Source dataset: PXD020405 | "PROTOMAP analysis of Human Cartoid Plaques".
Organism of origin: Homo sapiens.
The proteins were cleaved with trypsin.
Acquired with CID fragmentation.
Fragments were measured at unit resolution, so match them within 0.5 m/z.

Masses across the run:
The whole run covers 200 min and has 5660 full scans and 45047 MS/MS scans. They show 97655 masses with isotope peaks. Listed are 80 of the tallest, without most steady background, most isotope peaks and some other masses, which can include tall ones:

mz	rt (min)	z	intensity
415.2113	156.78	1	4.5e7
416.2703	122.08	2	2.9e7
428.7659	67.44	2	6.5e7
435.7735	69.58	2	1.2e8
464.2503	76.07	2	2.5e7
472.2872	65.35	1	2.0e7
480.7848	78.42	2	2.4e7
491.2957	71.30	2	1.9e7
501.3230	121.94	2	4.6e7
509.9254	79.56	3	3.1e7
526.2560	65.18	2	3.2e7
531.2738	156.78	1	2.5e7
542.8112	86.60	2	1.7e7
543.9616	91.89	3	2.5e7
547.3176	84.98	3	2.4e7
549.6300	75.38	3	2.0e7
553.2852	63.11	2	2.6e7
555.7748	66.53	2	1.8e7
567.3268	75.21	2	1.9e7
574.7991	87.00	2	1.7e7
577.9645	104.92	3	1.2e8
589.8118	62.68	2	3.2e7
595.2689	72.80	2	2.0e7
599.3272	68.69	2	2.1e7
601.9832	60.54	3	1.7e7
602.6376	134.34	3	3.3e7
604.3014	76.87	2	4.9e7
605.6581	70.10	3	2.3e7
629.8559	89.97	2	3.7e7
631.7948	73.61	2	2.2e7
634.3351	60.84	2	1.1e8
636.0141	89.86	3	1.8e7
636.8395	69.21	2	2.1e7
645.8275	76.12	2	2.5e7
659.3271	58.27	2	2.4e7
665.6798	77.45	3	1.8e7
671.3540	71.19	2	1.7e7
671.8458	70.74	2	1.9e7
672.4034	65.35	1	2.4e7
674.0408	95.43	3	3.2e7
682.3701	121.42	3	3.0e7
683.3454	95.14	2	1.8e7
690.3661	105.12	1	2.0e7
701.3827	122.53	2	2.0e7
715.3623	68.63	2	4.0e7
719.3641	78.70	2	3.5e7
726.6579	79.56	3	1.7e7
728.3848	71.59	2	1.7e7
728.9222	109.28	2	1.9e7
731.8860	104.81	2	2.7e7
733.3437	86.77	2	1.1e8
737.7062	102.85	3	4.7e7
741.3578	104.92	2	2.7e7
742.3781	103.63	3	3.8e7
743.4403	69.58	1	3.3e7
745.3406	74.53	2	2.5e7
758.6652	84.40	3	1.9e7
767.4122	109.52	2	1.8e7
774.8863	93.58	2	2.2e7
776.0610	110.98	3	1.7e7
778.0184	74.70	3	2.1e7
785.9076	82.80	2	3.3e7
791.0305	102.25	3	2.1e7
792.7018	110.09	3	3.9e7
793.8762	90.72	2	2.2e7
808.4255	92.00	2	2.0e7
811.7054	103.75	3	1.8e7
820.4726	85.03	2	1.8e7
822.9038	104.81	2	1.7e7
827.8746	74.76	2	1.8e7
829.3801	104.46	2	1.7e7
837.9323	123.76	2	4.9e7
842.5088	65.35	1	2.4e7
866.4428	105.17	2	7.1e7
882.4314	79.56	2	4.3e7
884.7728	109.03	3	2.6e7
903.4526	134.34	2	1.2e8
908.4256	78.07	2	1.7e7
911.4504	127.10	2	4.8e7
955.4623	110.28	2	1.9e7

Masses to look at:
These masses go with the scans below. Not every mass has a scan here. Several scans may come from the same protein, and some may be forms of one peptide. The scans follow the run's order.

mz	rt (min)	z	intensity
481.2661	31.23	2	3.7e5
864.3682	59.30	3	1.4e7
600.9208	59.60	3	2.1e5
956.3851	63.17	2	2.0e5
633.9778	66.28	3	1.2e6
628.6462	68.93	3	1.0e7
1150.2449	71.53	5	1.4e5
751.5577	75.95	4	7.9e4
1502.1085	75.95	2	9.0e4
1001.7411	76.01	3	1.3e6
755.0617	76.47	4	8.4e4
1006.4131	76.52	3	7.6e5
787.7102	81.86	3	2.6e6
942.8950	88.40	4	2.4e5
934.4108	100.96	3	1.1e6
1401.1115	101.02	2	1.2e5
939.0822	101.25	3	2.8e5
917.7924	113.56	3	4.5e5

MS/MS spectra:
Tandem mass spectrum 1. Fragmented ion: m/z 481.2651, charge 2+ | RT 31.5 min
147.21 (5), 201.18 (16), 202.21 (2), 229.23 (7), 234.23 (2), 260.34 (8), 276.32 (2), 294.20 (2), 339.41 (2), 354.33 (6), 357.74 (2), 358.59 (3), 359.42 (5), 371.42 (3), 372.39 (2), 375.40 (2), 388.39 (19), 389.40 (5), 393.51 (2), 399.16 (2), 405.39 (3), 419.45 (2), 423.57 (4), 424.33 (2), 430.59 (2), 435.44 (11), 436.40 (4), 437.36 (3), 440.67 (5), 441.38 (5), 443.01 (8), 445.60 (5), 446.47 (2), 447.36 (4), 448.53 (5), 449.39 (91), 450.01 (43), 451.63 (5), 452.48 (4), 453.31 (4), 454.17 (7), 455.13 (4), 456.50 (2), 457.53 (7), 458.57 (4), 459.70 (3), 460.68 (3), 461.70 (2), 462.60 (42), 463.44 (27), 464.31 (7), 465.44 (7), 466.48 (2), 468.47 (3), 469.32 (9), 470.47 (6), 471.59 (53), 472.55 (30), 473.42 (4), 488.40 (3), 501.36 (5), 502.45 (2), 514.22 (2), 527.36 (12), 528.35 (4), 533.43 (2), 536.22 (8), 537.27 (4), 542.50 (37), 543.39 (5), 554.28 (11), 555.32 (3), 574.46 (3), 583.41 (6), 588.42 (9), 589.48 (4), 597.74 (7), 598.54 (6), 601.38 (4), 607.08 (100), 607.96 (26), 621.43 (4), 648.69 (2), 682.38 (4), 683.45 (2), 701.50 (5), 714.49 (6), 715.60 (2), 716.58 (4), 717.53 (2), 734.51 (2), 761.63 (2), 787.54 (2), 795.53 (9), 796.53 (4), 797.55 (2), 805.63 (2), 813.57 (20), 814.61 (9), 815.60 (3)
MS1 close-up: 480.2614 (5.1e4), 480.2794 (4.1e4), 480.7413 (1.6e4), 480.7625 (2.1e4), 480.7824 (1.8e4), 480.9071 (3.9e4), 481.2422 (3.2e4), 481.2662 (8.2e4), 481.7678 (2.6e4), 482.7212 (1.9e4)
Peaks accounted for: no ion series assigned
Candidates: unidentified

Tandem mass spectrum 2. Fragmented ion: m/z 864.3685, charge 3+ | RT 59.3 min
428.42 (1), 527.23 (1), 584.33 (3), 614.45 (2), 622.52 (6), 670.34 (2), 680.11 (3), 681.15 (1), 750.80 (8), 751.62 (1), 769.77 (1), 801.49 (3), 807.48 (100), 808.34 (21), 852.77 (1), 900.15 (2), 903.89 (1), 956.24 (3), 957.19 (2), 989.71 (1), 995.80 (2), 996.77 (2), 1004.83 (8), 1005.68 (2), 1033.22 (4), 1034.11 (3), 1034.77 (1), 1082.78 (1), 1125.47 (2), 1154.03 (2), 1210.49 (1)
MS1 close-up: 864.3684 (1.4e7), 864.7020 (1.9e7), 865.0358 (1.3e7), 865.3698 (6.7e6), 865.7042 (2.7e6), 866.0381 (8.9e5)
Peaks accounted for: 614.45: y6; 622.52: y12^2+; 680.11: y13^2+ +D; 956.24: y19^2+; 1004.83: y20^2+ +P; 670.34: y20^3+; 1033.22: y21^2+ +G; 750.80: y23^3+ +PS; 807.48: y25^3+ +P[Oxidation]G; 584.33: b7
Candidates:
* GDP[Oxidation]GPSGPP[Oxidation]GPP[Oxidation]GDDGERGDDGEVGPR | very weak, 35%

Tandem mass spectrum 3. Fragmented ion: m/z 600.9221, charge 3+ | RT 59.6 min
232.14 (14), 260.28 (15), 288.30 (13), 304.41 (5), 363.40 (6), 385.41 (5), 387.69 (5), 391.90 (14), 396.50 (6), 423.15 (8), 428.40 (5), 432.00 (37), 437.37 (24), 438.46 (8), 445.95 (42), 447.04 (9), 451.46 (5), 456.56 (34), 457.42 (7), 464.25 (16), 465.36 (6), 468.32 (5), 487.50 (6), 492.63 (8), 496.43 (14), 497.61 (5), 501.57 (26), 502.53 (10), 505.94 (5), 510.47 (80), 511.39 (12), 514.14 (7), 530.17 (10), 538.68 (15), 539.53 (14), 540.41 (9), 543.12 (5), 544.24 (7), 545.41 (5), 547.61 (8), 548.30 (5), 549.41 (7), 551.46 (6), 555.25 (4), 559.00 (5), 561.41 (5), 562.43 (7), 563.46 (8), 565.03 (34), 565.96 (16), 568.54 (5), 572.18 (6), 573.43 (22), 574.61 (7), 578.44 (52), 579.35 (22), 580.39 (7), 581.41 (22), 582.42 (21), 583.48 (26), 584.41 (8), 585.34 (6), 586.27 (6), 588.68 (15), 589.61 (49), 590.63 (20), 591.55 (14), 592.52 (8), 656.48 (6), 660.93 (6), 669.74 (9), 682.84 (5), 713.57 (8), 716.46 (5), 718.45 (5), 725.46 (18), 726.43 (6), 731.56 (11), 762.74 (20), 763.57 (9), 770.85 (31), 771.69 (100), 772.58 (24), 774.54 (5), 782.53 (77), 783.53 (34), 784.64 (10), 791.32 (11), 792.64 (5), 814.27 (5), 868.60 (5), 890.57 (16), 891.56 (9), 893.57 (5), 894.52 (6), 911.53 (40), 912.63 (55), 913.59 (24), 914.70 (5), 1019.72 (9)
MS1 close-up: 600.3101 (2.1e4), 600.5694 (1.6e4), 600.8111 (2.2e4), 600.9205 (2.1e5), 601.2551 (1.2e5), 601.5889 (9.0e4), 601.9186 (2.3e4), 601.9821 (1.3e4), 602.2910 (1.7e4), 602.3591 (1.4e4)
Peaks accounted for: 304.41: y2 +ER; 464.25: y3 +C[Carbamidomethyl]; 578.44: y4 +N; 725.46: y5 +F; 782.53: y6 +G; 391.90: y6^2+; 911.53: y7 +E; 456.56: y7^2+; 505.94: y8^2+ +V; 771.69: y12^2+; 260.28: b2 +C[Carbamidomethyl]V; 562.43: b4 +C[Propionamide]K; 791.32: b6 +DN; 890.57: b7 +V; 445.95: b7^2+; 1019.72: b8 +E; 510.47: b8^2+; 669.74: b11^2+ +GFN; 501.57: b8-H2O^2+; 465.36: y3 M+1; 579.35: y4 M+1; 726.43: y5 M+1; 783.53: y6 M+1; 891.56: b7 M+1
Candidates:
* C[Carbamidomethyl]VC[Propionamide]KDNVEGFNC[Carbamidomethyl]ER | moderate, 70%

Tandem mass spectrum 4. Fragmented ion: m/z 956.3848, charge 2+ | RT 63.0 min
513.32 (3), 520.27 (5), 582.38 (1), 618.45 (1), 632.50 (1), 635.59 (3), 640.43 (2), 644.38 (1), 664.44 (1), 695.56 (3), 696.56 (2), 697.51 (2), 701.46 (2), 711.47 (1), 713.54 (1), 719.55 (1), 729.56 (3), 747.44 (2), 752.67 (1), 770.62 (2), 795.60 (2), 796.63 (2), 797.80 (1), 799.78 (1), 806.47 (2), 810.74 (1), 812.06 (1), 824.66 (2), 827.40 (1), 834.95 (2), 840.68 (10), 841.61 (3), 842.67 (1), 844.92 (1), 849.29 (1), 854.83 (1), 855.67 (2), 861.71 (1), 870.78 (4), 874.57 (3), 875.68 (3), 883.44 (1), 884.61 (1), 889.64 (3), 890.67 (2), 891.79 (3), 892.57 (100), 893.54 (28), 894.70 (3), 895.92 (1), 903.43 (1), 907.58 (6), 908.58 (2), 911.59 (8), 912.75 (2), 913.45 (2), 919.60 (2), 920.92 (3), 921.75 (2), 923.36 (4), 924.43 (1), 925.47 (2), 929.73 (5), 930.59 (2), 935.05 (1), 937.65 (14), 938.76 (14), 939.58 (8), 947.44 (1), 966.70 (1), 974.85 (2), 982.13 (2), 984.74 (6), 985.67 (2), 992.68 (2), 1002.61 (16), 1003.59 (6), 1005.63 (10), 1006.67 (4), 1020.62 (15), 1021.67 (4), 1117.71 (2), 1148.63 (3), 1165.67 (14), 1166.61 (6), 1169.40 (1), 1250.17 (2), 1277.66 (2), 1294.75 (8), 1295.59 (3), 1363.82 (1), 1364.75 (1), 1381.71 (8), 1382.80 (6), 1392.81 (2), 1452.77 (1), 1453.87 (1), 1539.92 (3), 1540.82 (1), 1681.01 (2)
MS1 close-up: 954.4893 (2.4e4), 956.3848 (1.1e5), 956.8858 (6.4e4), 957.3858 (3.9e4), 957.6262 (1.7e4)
Peaks accounted for: 520.27: y4; 635.59: y5 +D; 795.60: y6 +C[Carbamidomethyl]; 892.57: y7 +P; 1005.63: y8 +L; 1165.67: y9 +C[Carbamidomethyl]; 1294.75: y10 +E; 1381.71: y11 +S; 1539.92: y13 +SA; 770.62: y13^2+; 870.78: y15^2+ +AE; 747.44: b8; 907.58: b9 +C[Carbamidomethyl]; 1020.62: b10 +L; 1392.81: b13 +PC[Carbamidomethyl]D; 874.57: y7-H2O; 1148.63: y9-NH3; 729.56: b8-H2O; 889.64: b9-H2O; 1002.61: b10-H2O; 890.67: b9-H2O M+1; 893.54: y7 M+1; 908.58: b9 M+1; 1003.59: b10-H2O M+1; 1006.67: y8 M+1; 1021.67: b10 M+1; 1166.61: y9 M+1; 1295.59: y10 M+1; 1382.80: y11 M+1; 1540.82: y13 M+1
Candidates:
* ATAESASEC[Carbamidomethyl]LPC[Carbamidomethyl]DC[Propionamide]NGR | moderate, 70%

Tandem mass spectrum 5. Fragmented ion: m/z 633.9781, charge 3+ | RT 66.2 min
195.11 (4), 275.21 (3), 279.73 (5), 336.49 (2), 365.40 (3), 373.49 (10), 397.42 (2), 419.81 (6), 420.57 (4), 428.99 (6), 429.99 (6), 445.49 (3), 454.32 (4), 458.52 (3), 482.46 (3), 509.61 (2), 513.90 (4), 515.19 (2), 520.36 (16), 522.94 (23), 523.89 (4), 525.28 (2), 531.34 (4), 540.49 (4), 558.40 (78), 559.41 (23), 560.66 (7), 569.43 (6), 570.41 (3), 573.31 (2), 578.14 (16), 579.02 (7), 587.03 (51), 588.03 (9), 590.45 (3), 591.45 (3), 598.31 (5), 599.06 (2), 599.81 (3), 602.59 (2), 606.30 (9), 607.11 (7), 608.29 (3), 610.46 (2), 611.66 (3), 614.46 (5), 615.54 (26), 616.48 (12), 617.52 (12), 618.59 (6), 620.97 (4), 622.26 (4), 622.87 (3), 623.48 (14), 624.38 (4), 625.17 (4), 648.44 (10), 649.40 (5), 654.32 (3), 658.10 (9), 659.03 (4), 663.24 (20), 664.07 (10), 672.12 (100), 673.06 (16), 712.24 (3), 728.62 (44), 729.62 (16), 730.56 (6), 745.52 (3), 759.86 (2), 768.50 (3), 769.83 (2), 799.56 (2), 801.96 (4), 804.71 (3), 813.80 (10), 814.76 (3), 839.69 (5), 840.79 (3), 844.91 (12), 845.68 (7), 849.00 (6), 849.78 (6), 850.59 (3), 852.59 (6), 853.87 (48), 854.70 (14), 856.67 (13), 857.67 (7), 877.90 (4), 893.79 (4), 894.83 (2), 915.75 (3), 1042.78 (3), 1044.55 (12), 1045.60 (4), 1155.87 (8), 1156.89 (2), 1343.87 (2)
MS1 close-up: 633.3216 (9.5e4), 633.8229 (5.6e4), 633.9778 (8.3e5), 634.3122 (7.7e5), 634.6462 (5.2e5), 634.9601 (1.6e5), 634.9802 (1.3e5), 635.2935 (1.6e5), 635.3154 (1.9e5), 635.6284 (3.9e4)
Peaks accounted for: 275.21: y3 +AGK; 445.49: y5 +GL; 558.40: y6 +P[Oxidation]; 728.62: y8 +GL; 856.67: y9 +Q; 1042.78: y11 +GE; 1155.87: y12 +P[Oxidation]; 768.50: y16^2+; 853.87: y18^2+ +P[Oxidation]G; 365.40: b4; 591.45: b6 +P[Oxidation]P[Oxidation]; 648.44: b7 +G; 745.52: b8 +P; 373.49: b8^2+; 458.52: b10^2+ +P[Oxidation]G; 1044.55: b11 +E; 522.94: b11^2+; 587.03: b12^2+ +Q; 615.54: b13^2+ +G; 672.12: b14^2+ +L; 813.80: b17^2+ +P[Oxidation]GL; 849.00: b18^2+ +A; 540.49: y6-H2O; 578.14: b12-H2O^2+ or y12^2+; 559.41: y6 M+1; 649.40: b7 M+1; 729.62: y8 M+1; 857.67: y9 M+1; 1045.60: b11 M+1; 1156.89: y12 M+1
Candidates:
* GHP[Oxidation]GP[Oxidation]P[Oxidation]GPP[Oxidation]GEQGLP[Oxidation]GLAGK | weak, 45%
* GHP[Oxidation]GPP[Oxidation]GP[Oxidation]P[Oxidation]GEQGLP[Oxidation]GLAGK | very weak, 25%

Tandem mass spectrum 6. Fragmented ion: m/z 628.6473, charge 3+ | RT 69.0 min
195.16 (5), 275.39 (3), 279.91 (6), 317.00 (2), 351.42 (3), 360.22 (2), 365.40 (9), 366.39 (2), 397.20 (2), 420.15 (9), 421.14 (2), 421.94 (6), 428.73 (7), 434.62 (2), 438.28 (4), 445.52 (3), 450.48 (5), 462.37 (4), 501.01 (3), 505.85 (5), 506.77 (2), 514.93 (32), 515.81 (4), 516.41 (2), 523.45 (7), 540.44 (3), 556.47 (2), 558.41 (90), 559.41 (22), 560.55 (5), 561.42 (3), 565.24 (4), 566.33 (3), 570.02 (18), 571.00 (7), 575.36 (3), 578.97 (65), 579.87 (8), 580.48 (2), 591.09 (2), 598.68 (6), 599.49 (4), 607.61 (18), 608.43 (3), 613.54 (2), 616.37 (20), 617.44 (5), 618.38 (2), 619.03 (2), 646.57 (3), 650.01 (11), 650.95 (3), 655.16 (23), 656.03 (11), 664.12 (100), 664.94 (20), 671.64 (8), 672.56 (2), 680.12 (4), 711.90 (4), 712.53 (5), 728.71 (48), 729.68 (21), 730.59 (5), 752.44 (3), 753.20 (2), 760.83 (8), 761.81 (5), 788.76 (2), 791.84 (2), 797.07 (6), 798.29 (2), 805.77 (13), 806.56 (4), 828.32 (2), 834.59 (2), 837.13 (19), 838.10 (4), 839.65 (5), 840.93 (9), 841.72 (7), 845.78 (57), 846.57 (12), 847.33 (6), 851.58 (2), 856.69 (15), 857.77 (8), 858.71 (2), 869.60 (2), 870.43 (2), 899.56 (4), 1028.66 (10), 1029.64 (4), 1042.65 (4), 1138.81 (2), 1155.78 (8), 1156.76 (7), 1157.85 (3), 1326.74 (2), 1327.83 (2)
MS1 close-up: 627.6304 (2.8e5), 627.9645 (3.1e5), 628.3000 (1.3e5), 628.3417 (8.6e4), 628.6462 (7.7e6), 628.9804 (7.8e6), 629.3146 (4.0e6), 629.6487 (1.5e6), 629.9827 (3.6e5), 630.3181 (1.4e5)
Peaks accounted for: 275.39: y3 +AGK; 445.52: y5 +GL; 558.41: y6 +P[Oxidation]; 671.64: y7 +L; 728.71: y8 +G; 856.69: y9 +Q; 1042.65: y11 +GE; 1155.78: y12 +P[Oxidation]; 760.83: y16^2+; 845.78: y18^2+ +P[Oxidation]G; 462.37: b5; 575.36: b6 +P[Oxidation]; 899.56: b10; 450.48: b10^2+; 1028.66: b11 +E; 514.93: b11^2+; 607.61: b13^2+ +QG; 1326.74: b14 +L; 664.12: b14^2+; 805.77: b17^2+ +P[Oxidation]GL; 840.93: b18^2+ +A; 655.16: b14-H2O^2+; 365.40: b4 or b8^2+; 559.41: y6 M+1; 672.56: y7 M+1; 729.68: y8 M+1; 857.77: y9 M+1; 1029.64: b11 M+1; 1327.83: b14 M+1
Candidates:
* GHP[Oxidation]GPP[Oxidation]GPP[Oxidation]GEQGLP[Oxidation]GLAGK | weak, 55%
* GHP[Oxidation]GPPGP[Oxidation]P[Oxidation]GEQGLP[Oxidation]GLAGK | very weak, 15%

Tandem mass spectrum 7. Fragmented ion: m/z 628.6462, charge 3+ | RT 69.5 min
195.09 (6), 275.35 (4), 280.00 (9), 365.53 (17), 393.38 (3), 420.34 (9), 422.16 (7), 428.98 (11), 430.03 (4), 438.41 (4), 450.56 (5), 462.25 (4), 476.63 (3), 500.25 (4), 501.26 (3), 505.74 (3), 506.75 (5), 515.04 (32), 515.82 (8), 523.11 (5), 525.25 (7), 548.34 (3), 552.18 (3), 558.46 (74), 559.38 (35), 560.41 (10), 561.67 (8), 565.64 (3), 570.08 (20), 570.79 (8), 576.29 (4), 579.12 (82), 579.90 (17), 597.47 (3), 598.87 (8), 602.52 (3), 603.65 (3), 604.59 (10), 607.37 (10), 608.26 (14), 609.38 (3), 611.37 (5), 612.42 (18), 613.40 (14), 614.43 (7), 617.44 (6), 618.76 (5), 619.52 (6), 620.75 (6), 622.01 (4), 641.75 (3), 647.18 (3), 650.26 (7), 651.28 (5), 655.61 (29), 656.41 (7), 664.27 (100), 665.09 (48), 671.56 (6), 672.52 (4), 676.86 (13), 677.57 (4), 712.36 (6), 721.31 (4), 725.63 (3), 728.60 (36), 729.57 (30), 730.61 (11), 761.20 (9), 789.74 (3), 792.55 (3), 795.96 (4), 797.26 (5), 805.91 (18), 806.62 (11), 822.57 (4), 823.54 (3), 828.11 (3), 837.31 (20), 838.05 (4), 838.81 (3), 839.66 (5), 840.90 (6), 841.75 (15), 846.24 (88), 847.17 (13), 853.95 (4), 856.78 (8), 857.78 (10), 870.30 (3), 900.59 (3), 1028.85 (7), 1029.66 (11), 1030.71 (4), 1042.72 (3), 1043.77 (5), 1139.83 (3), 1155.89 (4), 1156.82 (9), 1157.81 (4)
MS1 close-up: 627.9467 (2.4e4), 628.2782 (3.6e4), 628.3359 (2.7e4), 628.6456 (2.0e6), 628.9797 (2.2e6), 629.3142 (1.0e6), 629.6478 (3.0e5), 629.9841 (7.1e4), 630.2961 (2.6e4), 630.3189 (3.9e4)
Peaks accounted for: 275.35: y3 +AGK; 558.46: y6 +P[Oxidation]GL; 280.00: y6^2+; 671.56: y7 +L; 728.60: y8 +G; 856.78: y9 +Q; 428.98: y9^2+; 1042.72: y11 +GE; 1155.89: y12 +P[Oxidation]; 462.25: b5; 515.04: b11^2+; 1156.82: b12 +Q; 579.12: b12^2+; 607.37: b13^2+ +G; 664.27: b14^2+ +L; 365.53: b8^2+ or b4; 559.38: y6 M+1; 1157.81: b12 M+1
Candidates:
* GHP[Oxidation]GPP[Oxidation]GPP[Oxidation]GEQGLP[Oxidation]GLAGK | weak, 55%
* GHP[Oxidation]GPP[Oxidation]GP[Oxidation]PGEQGLP[Oxidation]GLAGK | very weak, 5%

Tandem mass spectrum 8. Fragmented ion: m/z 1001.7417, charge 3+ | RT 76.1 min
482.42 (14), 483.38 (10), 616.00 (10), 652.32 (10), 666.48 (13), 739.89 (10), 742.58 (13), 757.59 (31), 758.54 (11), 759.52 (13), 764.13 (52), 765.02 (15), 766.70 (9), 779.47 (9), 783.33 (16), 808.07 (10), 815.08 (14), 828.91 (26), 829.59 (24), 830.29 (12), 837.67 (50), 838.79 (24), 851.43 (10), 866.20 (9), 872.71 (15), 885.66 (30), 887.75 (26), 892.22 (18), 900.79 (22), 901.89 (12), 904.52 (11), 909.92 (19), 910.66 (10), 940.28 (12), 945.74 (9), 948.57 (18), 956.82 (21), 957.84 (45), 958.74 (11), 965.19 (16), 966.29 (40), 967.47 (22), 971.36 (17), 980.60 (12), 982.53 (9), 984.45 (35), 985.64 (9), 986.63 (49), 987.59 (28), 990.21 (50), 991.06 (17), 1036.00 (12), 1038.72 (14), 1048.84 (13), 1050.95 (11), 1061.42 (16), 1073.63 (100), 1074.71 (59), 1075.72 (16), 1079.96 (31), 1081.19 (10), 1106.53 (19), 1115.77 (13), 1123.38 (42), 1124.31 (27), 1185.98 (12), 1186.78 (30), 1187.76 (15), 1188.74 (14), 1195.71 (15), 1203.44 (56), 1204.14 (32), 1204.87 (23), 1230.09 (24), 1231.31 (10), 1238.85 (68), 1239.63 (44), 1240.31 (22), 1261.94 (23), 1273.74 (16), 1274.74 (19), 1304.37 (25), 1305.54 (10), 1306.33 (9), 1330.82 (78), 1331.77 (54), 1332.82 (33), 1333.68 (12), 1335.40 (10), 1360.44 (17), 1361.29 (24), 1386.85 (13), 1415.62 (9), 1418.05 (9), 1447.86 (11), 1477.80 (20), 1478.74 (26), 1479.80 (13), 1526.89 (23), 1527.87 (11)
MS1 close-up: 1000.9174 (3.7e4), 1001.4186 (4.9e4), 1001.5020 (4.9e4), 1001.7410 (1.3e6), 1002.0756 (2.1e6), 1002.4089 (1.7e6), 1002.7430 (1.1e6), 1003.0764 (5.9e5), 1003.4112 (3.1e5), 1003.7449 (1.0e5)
Peaks accounted for: 482.42: y4; 757.59: y6 +C[Carbamidomethyl]D; 885.66: y7 +Q; 986.63: y8 +T; 1073.63: y9 +S; 1186.78: y10 +L; 1273.74: y11 +S; 1330.82: y12 +G; 1526.89: y14 +PV; 764.13: y14^2+; 887.75: y16^2+ +C[Carbamidomethyl]S; 1123.38: y20^2+; 1203.44: y21^2+ +C[Carbamidomethyl]; 1238.85: y22^2+ +A; 1360.44: y24^2+ +NE; 759.52: b7; 616.00: b11^2+; 1477.80: b13 +C[Carbamidomethyl]S; 837.67: b15^2+ +PV; 866.20: b16^2+ +G; 966.29: b18^2+ +SL; 1204.14: b22^2+; 1261.94: b23^2+ +D; 1386.85: b25^2+ +SY; 758.54: y6 M+1; 987.59: y8 M+1; 1074.71: y9 M+1; 1187.76: y10 M+1; 1331.77: y12 M+1; 1527.87: y14 M+1
Candidates:
* LGNNEAC[Carbamidomethyl]SSC[Carbamidomethyl]HC[Carbamidomethyl]SPVGSLSTQC[Carbamidomethyl]DSYGR | very strong, 99%

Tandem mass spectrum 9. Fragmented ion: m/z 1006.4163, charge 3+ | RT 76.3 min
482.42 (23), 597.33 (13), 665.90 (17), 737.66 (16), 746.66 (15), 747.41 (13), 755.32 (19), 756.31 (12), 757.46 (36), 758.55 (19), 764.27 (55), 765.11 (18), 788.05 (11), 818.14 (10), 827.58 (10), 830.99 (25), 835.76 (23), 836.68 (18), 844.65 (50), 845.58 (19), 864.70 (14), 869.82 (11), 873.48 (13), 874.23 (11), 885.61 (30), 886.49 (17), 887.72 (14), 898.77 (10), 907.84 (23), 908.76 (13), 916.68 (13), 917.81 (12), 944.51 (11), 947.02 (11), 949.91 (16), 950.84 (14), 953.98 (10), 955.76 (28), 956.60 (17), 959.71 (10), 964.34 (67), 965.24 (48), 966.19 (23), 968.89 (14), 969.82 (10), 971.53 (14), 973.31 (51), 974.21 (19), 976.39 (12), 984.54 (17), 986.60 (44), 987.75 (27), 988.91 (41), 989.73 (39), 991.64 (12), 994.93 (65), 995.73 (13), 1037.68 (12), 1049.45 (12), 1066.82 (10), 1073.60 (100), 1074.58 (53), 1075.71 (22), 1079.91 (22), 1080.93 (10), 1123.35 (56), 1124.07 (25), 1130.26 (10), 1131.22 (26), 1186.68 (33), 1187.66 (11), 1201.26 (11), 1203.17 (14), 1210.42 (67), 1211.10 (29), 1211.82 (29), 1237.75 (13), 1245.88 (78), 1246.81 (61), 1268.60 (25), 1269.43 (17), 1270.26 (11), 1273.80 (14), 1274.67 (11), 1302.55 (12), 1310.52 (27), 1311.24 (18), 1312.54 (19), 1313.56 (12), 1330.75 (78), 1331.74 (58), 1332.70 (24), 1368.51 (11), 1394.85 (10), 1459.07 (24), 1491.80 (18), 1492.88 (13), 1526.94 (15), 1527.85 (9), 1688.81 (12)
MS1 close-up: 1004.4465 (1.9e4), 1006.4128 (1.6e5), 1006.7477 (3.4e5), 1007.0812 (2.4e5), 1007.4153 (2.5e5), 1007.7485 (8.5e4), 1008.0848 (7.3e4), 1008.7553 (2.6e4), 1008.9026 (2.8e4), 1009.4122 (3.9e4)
Relative to scan 8, this peptide measures about 14.02 Da heavier. Recurring here: scan 8's y8, y9, y10, y11, y12, y14, y14^2+ and y20^2+. Moved by the same mass, divided by the ion's charge: that scan's b15^2+ to 844.65, b18^2+ to 973.31, b22^2+ to 1211.10, b23^2+ to 1268.60, y21^2+ to 1210.42.
Peaks accounted for: 482.42: y4; 597.33: y5 +D; 757.46: y6 +C[Carbamidomethyl]; 885.61: y7 +Q; 986.60: y8 +T; 1073.60: y9 +S; 1186.68: y10 +L; 1273.80: y11 +S; 1330.75: y12 +G; 665.90: y12^2+; 1526.94: y14 +PV; 764.27: y14^2+; 1079.91: y19^2+; 1123.35: y20^2+ +S; 1210.42: y21^2+ +C[Propionamide]; 1245.88: y22^2+ +A; 1310.52: y23^2+ +E; 746.66: b13^2+; 844.65: b15^2+ +PV; 916.68: b17^2+ +GS; 973.31: b18^2+ +L; 1131.22: b21^2+ +STQ; 1211.10: b22^2+ +C[Carbamidomethyl]; 1268.60: b23^2+ +D; 758.55: y6 M+1; 886.49: y7 M+1; 987.75: y8 M+1; 1074.58: y9 M+1; 1187.66: y10 M+1; 1274.67: y11 M+1; 1331.74: y12 M+1; 1527.85: y14 M+1
Candidates:
* LGNNEAC[Propionamide]SSC[Carbamidomethyl]HC[Carbamidomethyl]SPVGSLSTQC[Carbamidomethyl]DSYGR | moderate, 70%

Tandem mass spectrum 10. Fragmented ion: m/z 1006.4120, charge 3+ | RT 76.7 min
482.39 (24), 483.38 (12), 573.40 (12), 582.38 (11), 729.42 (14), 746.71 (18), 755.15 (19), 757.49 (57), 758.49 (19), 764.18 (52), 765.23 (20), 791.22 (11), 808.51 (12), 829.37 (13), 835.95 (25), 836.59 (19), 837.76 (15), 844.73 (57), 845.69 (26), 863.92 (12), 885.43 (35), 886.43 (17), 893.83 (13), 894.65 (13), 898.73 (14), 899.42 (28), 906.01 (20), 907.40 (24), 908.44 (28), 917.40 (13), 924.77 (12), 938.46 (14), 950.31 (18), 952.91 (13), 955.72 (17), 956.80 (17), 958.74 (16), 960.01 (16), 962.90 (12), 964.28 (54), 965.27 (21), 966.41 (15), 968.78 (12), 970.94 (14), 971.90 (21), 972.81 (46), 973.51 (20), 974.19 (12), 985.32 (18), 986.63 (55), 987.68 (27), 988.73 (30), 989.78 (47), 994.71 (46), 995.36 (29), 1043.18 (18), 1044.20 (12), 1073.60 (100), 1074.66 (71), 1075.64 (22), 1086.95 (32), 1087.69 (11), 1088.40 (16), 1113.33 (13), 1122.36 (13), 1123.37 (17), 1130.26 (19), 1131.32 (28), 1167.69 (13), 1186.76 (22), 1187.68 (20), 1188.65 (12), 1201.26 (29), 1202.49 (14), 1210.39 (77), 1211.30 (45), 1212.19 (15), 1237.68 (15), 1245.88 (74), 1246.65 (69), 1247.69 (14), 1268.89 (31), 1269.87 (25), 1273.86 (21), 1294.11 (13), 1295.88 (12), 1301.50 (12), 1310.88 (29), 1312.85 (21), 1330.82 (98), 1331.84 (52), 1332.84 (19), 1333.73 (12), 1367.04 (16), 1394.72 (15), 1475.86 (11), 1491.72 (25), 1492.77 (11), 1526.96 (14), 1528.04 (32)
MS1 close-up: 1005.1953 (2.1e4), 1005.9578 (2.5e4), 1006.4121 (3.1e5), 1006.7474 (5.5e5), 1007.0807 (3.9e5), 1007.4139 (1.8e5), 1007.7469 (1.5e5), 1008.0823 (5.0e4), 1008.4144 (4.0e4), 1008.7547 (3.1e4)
Against scan 8, the neutral mass is about 14.01 Da heavier. The peaks in common include that scan's y7, y8, y9, y10, y11, y12, y14 and y14^2+. Moved by the same mass, divided by the ion's charge: that scan's b13 to 1491.72, b15^2+ to 844.73, b23^2+ to 1268.89, y20^2+ to 1130.26, y21^2+ to 1210.39.
Peaks accounted for: 482.39: y4; 757.49: y6 +C[Carbamidomethyl]D; 885.43: y7 +Q; 986.63: y8 +T; 1073.60: y9 +S; 1186.76: y10 +L; 1273.86: y11 +S; 1330.82: y12 +G; 1526.96: y14 +PV; 764.18: y14^2+; 1043.18: y18^2+; 1086.95: y19^2+ +S; 1130.26: y20^2+ +S; 1210.39: y21^2+ +C[Carbamidomethyl]; 1245.88: y22^2+ +A; 1491.72: b13; 746.71: b13^2+; 844.73: b15^2+ +PV; 1131.32: b21^2+; 1268.89: b23^2+ +C[Carbamidomethyl]D; 582.38: b6-NH3; 964.28: b18-H2O^2+; 758.49: y6 M+1; 886.43: y7 M+1; 987.68: y8 M+1; 1074.66: y9 M+1; 1187.68: y10 M+1; 1331.84: y12 M+1; 1492.77: b13 M+1
Candidates:
* LGNNEAC[Carbamidomethyl]SSC[Propionamide]HC[Carbamidomethyl]SPVGSLSTQC[Carbamidomethyl]DSYGR | moderate, 70%

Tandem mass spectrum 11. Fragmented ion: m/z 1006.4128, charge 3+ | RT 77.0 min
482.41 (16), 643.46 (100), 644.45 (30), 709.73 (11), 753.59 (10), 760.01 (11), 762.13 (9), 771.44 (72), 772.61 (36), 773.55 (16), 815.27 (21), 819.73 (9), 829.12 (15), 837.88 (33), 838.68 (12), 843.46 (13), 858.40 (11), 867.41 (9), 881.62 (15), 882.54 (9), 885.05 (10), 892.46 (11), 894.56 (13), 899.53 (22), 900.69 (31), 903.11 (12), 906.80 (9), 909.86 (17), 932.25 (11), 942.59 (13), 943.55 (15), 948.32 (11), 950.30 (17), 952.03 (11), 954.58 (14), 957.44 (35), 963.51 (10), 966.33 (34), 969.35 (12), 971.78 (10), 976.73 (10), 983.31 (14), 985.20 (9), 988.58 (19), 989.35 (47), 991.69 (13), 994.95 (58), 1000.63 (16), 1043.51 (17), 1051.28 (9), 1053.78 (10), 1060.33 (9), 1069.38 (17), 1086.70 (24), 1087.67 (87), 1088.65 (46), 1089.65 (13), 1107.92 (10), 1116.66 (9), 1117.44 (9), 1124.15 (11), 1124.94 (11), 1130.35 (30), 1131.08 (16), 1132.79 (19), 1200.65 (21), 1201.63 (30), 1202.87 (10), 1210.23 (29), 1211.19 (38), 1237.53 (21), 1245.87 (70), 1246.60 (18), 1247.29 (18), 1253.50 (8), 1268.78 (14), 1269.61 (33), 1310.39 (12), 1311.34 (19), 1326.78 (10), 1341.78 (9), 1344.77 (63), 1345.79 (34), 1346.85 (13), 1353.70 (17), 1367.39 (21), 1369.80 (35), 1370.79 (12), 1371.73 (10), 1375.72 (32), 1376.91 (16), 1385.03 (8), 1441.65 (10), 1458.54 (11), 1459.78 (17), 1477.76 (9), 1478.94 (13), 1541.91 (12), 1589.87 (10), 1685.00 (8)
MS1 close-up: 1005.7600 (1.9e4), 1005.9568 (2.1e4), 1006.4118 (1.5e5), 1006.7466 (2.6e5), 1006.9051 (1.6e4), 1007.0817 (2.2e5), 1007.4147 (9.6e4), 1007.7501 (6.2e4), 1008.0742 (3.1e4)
Relative to scan 8, the neutral mass is about 14.01 Da heavier. The peaks in common include that scan's b18^2+ and y4. Shifted by that mass, divided by the ion's charge: that scan's b22^2+ to 1211.19, b23^2+ to 1268.78, y6 to 771.44, y7 to 899.53, y9 to 1087.67.
Peaks accounted for: 482.41: y4; 771.44: y6 +C[Propionamide]D; 899.53: y7 +Q; 1087.67: y9 +ST; 1200.65: y10 +L; 1344.77: y12 +GS; 894.56: y16^2+; 1086.70: y19^2+ +SC[Carbamidomethyl]H; 1130.35: y20^2+ +S; 1210.23: y21^2+ +C[Carbamidomethyl]; 1245.87: y22^2+ +A; 1310.39: y23^2+ +E; 1367.39: y24^2+ +N; 966.33: b18^2+; 1060.33: b20^2+ +ST; 1124.15: b21^2+ +Q; 1211.19: b22^2+ +C[Propionamide]; 1268.78: b23^2+ +D; 900.69: b17-H2O^2+; 772.61: y6 M+1; 1088.65: y9 M+1; 1345.79: y12 M+1
Candidates:
* LGNNEAC[Carbamidomethyl]SSC[Carbamidomethyl]HC[Carbamidomethyl]SPVGSLSTQC[Propionamide]DSYGR | strong, 85%

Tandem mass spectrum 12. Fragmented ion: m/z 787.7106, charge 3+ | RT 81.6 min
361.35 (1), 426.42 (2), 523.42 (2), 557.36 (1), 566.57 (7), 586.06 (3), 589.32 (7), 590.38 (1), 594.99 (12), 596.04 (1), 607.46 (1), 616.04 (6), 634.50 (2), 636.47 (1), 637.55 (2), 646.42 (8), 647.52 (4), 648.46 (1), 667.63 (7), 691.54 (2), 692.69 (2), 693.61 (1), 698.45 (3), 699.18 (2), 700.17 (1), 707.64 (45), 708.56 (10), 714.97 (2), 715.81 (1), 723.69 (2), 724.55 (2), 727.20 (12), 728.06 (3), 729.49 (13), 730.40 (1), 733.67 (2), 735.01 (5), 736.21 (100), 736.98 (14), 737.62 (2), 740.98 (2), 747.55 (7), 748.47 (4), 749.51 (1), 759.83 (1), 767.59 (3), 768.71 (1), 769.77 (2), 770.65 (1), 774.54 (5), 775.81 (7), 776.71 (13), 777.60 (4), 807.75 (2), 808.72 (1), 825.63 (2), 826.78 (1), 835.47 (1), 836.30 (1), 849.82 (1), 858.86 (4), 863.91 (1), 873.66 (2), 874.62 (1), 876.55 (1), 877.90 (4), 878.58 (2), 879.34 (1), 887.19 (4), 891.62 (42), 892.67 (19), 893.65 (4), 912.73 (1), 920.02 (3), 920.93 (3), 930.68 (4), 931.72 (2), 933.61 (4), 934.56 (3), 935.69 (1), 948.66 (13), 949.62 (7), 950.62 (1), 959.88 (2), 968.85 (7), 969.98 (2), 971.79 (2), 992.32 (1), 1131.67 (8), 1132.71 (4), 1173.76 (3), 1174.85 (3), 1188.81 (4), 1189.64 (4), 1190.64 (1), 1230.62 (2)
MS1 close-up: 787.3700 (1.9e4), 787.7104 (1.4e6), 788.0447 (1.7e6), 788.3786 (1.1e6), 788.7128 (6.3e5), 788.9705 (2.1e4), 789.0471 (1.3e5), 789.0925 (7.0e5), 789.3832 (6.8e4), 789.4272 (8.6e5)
Peaks accounted for: no ion series assigned
Candidates: no reliable match

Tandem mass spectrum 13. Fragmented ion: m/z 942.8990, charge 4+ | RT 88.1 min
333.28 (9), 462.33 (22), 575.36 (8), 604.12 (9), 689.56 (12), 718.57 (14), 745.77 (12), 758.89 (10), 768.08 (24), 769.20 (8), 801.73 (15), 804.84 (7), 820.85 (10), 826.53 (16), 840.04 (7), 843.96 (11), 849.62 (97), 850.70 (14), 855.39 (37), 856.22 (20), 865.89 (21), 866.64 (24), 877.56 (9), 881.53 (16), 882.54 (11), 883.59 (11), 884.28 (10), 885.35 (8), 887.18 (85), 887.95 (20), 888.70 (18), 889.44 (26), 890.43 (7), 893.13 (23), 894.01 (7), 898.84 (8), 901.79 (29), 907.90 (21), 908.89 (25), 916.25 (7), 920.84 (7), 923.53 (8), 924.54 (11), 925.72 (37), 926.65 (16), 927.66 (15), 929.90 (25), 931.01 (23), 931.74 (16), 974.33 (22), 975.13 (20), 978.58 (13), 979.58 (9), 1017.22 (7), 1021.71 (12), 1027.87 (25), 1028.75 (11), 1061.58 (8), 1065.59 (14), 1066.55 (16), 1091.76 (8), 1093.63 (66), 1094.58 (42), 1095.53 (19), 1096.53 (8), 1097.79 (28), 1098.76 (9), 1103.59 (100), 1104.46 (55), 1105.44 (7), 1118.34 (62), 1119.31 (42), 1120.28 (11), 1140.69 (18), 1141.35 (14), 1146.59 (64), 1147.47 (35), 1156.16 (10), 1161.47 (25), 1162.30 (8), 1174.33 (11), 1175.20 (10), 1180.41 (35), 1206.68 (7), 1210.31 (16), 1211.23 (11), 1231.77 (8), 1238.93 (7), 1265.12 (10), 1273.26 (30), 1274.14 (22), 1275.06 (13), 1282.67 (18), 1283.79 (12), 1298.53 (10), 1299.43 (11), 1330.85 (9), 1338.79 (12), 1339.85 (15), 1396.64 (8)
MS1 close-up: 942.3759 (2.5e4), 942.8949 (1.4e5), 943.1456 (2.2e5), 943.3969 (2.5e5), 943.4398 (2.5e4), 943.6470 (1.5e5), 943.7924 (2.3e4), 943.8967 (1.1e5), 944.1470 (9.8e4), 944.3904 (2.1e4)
Peaks accounted for: 333.28: y3 +TGR; 462.33: y4 +E; 575.36: y5 +I; 689.56: y6 +N; 849.62: y7 +C[Carbamidomethyl]; 978.58: y8 +E; 1093.63: y9 +D; 1206.68: y10 +I; 768.08: y14^2+; 1118.34: b19^2+; 1210.31: b21^2+ +PS; 1238.93: b22^2+ +G; 855.39: b23^3+ +S; 1338.79: b24^2+ +I; 1103.59: b29^3+; 1273.26: b23-H2O^2+; 604.12: b5 or y10^2+; 1146.59: y20-H2O^2+ or b30^3+; 1299.43: y23^2+ or b12; 850.70: y7 M+1; 979.58: y8 M+1; 1094.58: y9 M+1
Candidates:
* C[Propionamide]QPGFHSLTEAGC[Carbamidomethyl]RPC[Carbamidomethyl]SC[Carbamidomethyl]DPSGSIDEC[Carbamidomethyl]NIETGR | weak, 60%

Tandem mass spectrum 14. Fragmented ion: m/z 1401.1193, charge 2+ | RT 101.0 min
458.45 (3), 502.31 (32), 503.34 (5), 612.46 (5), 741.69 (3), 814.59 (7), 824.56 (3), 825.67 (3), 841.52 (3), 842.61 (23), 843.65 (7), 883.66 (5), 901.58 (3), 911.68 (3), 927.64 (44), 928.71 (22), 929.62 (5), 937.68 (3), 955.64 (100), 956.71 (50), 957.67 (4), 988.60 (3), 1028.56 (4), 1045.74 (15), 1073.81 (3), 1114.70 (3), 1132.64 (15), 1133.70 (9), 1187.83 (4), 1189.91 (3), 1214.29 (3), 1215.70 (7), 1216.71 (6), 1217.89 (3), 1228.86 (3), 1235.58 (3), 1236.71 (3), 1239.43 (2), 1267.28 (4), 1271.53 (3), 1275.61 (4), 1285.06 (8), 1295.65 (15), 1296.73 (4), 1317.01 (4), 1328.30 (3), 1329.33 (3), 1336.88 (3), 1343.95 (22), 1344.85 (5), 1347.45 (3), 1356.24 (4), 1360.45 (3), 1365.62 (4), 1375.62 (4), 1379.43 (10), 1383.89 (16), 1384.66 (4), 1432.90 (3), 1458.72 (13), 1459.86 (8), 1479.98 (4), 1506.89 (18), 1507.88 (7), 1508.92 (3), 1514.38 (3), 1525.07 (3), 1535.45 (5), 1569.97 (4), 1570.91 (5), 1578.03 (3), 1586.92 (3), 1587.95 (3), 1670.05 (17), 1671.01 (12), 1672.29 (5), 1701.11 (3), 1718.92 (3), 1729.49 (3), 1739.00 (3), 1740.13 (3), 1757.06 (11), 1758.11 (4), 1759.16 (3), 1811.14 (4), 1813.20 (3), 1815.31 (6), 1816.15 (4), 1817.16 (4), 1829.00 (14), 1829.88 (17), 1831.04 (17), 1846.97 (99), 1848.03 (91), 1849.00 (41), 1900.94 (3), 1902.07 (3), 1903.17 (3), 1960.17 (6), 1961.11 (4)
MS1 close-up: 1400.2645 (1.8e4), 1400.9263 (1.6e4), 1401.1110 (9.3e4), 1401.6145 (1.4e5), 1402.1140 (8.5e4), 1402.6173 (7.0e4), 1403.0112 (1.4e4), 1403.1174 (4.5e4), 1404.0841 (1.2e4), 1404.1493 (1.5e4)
Peaks accounted for: 612.46: y5; 741.69: y6 +E; 901.58: y7 +C[Carbamidomethyl]; 988.60: y8 +S; 1045.74: y9 +G; 1132.64: y10 +S; 1295.65: y11 +Y; 1458.72: y12 +Y; 1586.92: y13 +Q; 1846.97: y15 +PY; 1960.17: y16 +I; 502.31: b4; 842.61: b7 +GPW; 955.64: b8 +I; 1215.70: b10 +PY; 1343.95: b11 +Q; 1506.89: b12 +Y; 1670.05: b13 +Y; 1757.06: b14 +S; 1900.94: b16 +GS; 1028.56: y9-NH3; 1114.70: y10-H2O; 1829.00: y15-H2O; 824.56: b7-H2O; 937.68: b8-H2O; 1739.00: b14-H2O; 814.59: a7; 927.64: a8; 1187.83: a10; 503.34: b4 M+1; 843.65: b7 M+1; 956.71: b8 M+1; 1133.70: y10 M+1; 1216.71: b10 M+1; 1296.73: y11 M+1; 1344.85: b11 M+1; 1459.86: y12 M+1; 1507.88: b12 M+1; 1587.95: y13 M+1; 1671.01: b13 M+1; 1758.11: b14 M+1; 1829.88: y15-H2O M+1; 1848.03: y15 M+1; 1902.07: b16 M+1; 1961.11: y16 M+1
Candidates:
* TREDGPWIPYQYYSGSC[Carbamidomethyl]ENTYSK | very strong, 99%

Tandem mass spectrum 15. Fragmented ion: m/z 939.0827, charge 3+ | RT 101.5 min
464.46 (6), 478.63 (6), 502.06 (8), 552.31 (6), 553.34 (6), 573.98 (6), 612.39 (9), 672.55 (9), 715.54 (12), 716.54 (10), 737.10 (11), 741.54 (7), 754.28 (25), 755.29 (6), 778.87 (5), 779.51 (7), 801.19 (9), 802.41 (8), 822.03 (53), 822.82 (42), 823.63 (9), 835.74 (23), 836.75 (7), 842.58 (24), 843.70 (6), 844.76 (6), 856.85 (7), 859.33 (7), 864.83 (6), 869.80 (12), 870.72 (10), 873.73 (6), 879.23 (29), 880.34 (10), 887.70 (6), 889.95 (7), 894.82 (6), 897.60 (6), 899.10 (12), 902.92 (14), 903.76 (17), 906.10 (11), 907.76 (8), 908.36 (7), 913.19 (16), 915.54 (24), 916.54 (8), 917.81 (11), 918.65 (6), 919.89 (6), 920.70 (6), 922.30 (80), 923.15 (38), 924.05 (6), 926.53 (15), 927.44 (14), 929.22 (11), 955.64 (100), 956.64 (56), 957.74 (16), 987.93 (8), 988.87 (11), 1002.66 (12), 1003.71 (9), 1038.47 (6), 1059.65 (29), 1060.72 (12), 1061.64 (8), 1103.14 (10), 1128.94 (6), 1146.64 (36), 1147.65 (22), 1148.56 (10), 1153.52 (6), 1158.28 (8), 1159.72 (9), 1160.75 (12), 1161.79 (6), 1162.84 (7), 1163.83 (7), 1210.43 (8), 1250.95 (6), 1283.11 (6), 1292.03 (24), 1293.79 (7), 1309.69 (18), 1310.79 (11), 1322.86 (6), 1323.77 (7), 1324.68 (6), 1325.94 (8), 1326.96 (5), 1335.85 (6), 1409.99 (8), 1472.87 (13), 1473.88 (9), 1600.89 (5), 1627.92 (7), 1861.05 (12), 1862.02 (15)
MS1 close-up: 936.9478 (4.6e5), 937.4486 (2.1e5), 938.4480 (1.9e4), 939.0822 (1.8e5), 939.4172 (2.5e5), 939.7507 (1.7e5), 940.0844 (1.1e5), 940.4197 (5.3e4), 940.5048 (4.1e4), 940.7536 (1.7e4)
Relative to scan 14, this peptide measures about 14.00 Da heavier. The peaks in common include that scan's b7, b8, y5 and y6. Moved by the same mass: scan 14's y7 to 915.54, y8 to 1002.66, y9 to 1059.65, y10 to 1146.64, y11 to 1309.69.
Peaks accounted for: 612.39: y5; 741.54: y6 +E; 915.54: y7 +C[Propionamide]; 1002.66: y8 +S; 502.06: y8^2+; 1059.65: y9 +G; 1146.64: y10 +S; 573.98: y10^2+; 1309.69: y11 +Y; 1472.87: y12 +Y; 737.10: y12^2+; 1600.89: y13 +Q; 801.19: y13^2+; 1861.05: y15 +PY; 987.93: y16^2+ +I; 842.58: b7; 955.64: b8 +I; 672.55: b11^2+ +PYQ; 754.28: b12^2+ +Y; 835.74: b13^2+ +Y; 879.23: b14^2+ +S; 907.76: b15^2+ +G; 1159.72: b19^2+; 1292.03: b21^2+ +TY; 897.60: y7-H2O; 922.30: y15-H2O^2+; 843.70: b7 M+1; 916.54: y7 M+1; 956.64: b8 M+1; 1003.71: y8 M+1; 1060.72: y9 M+1; 1147.65: y10 M+1; 1310.79: y11 M+1; 1473.88: y12 M+1; 1862.02: y15 M+1
Candidates:
* TREDGPWIPYQYYSGSC[Propionamide]ENTYSK | moderate, 75%

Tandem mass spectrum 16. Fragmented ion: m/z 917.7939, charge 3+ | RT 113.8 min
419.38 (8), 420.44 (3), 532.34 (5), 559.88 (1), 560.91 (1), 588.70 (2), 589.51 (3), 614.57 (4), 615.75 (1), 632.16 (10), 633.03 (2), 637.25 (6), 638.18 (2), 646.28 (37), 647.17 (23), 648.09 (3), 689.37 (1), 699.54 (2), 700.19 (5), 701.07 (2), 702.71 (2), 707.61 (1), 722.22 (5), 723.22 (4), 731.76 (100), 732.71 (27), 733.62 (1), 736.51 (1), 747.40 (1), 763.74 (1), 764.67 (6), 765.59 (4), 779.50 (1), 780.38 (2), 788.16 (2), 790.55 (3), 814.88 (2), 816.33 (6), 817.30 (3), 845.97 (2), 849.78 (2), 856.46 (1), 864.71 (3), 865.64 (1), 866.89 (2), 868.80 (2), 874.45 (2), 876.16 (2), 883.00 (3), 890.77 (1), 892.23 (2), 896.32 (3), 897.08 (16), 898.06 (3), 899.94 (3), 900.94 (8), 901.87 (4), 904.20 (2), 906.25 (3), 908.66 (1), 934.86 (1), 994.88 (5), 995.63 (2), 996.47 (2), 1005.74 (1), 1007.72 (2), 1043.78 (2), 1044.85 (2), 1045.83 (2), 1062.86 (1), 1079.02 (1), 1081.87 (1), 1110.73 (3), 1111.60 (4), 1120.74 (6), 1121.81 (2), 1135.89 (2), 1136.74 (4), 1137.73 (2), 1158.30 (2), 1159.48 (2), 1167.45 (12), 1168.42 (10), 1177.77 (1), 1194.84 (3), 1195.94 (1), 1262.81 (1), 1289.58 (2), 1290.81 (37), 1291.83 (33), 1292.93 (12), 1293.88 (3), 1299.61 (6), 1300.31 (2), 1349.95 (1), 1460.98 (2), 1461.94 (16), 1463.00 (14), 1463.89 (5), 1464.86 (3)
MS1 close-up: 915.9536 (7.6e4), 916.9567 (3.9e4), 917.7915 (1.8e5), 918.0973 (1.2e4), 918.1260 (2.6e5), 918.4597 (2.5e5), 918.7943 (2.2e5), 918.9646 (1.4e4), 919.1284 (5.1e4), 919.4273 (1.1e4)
Peaks accounted for: 419.38: y3 +PFR; 1194.84: y10; 1461.94: y13 +P[Oxidation]GP; 731.76: y13^2+; 994.88: y19^2+; 764.67: b8; 1120.74: b12; 589.51: b13^2+ +G; 1290.81: b14 +L; 646.28: b14^2+; 1460.98: b16 +P[Oxidation]G; 864.71: b19^2+ +PP[Oxidation]G; 1110.73: b23^2+; 1167.45: b24^2+ +L; 1007.72: y8-NH3; 1121.81: b12 M+1; 1195.94: y10 M+1; 1463.00: y13 M+1
Candidates:
* GP[Oxidation]PGRP[Oxidation]GLP[Oxidation]GADGLP[Oxidation]GPP[Oxidation]GTM[Oxidation]LMLPFR | weak, 50%
* GPP[Oxidation]GRP[Oxidation]GLP[Oxidation]GADGLP[Oxidation]GP[Oxidation]PGTM[Oxidation]LMLPFR | very weak, 20%

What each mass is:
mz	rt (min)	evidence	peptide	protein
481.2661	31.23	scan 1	no label	-
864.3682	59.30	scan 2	GDP[Oxidation]GPSGPP[Oxidation]GPP[Oxidation]GDDGERGDDGEVGPR (only a guess)	COL5A1, if the peptide is right
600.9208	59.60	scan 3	C[Carbamidomethyl]VC[Propionamide]KDNVEGFNC[Carbamidomethyl]ER (uncertain)	LAMC1, if the peptide is right
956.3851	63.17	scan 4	ATAESASEC[Carbamidomethyl]LPC[Carbamidomethyl]DC[Propionamide]NGR (uncertain)	LAMC1, if the peptide is right
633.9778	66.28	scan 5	GHP[Oxidation]GP[Oxidation]P[Oxidation]GPP[Oxidation]GEQGLP[Oxidation]GLAGK (only a guess)	COL5A1, if the peptide is right
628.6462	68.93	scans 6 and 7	GHP[Oxidation]GPP[Oxidation]GPP[Oxidation]GEQGLP[Oxidation]GLAGK (uncertain)	COL5A1, if the peptide is right
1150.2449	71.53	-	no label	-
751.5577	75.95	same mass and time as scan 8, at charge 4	LGNNEAC[Carbamidomethyl]SSC[Carbamidomethyl]HC[Carbamidomethyl]SPVGSLSTQC[Carbamidomethyl]DSYGR	LAMC1
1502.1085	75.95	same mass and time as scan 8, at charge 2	LGNNEAC[Carbamidomethyl]SSC[Carbamidomethyl]HC[Carbamidomethyl]SPVGSLSTQC[Carbamidomethyl]DSYGR	LAMC1
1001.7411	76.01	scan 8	LGNNEAC[Carbamidomethyl]SSC[Carbamidomethyl]HC[Carbamidomethyl]SPVGSLSTQC[Carbamidomethyl]DSYGR	LAMC1
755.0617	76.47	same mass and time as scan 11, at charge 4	LGNNEAC[Carbamidomethyl]SSC[Carbamidomethyl]HC[Carbamidomethyl]SPVGSLSTQC[Propionamide]DSYGR	LAMC1
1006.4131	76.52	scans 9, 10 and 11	LGNNEAC[Carbamidomethyl]SSC[Carbamidomethyl]HC[Carbamidomethyl]SPVGSLSTQC[Propionamide]DSYGR	LAMC1
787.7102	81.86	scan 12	no label	-
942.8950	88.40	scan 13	C[Propionamide]QPGFHSLTEAGC[Carbamidomethyl]RPC[Carbamidomethyl]SC[Carbamidomethyl]DPSGSIDEC[Carbamidomethyl]NIETGR (uncertain)	LAMC1, if the peptide is right
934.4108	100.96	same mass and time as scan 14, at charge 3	TREDGPWIPYQYYSGSC[Carbamidomethyl]ENTYSK	LAMC1
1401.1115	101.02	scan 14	TREDGPWIPYQYYSGSC[Carbamidomethyl]ENTYSK	LAMC1
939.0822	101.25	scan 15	TREDGPWIPYQYYSGSC[Propionamide]ENTYSK (uncertain)	LAMC1, if the peptide is right
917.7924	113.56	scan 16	GP[Oxidation]PGRP[Oxidation]GLP[Oxidation]GADGLP[Oxidation]GPP[Oxidation]GTM[Oxidation]LMLPFR (uncertain)	COL5A1 (or a close relative), if the peptide is right

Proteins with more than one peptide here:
- Scans 8, 11 and 14: 2 peptides of Laminin subunit gamma-1 (LAMC1, P11047). These scans cover residues 166-188 and 389-415 of its 1609 residues. Scans 3, 4, 9, 10, 13 and 15 may belong here too.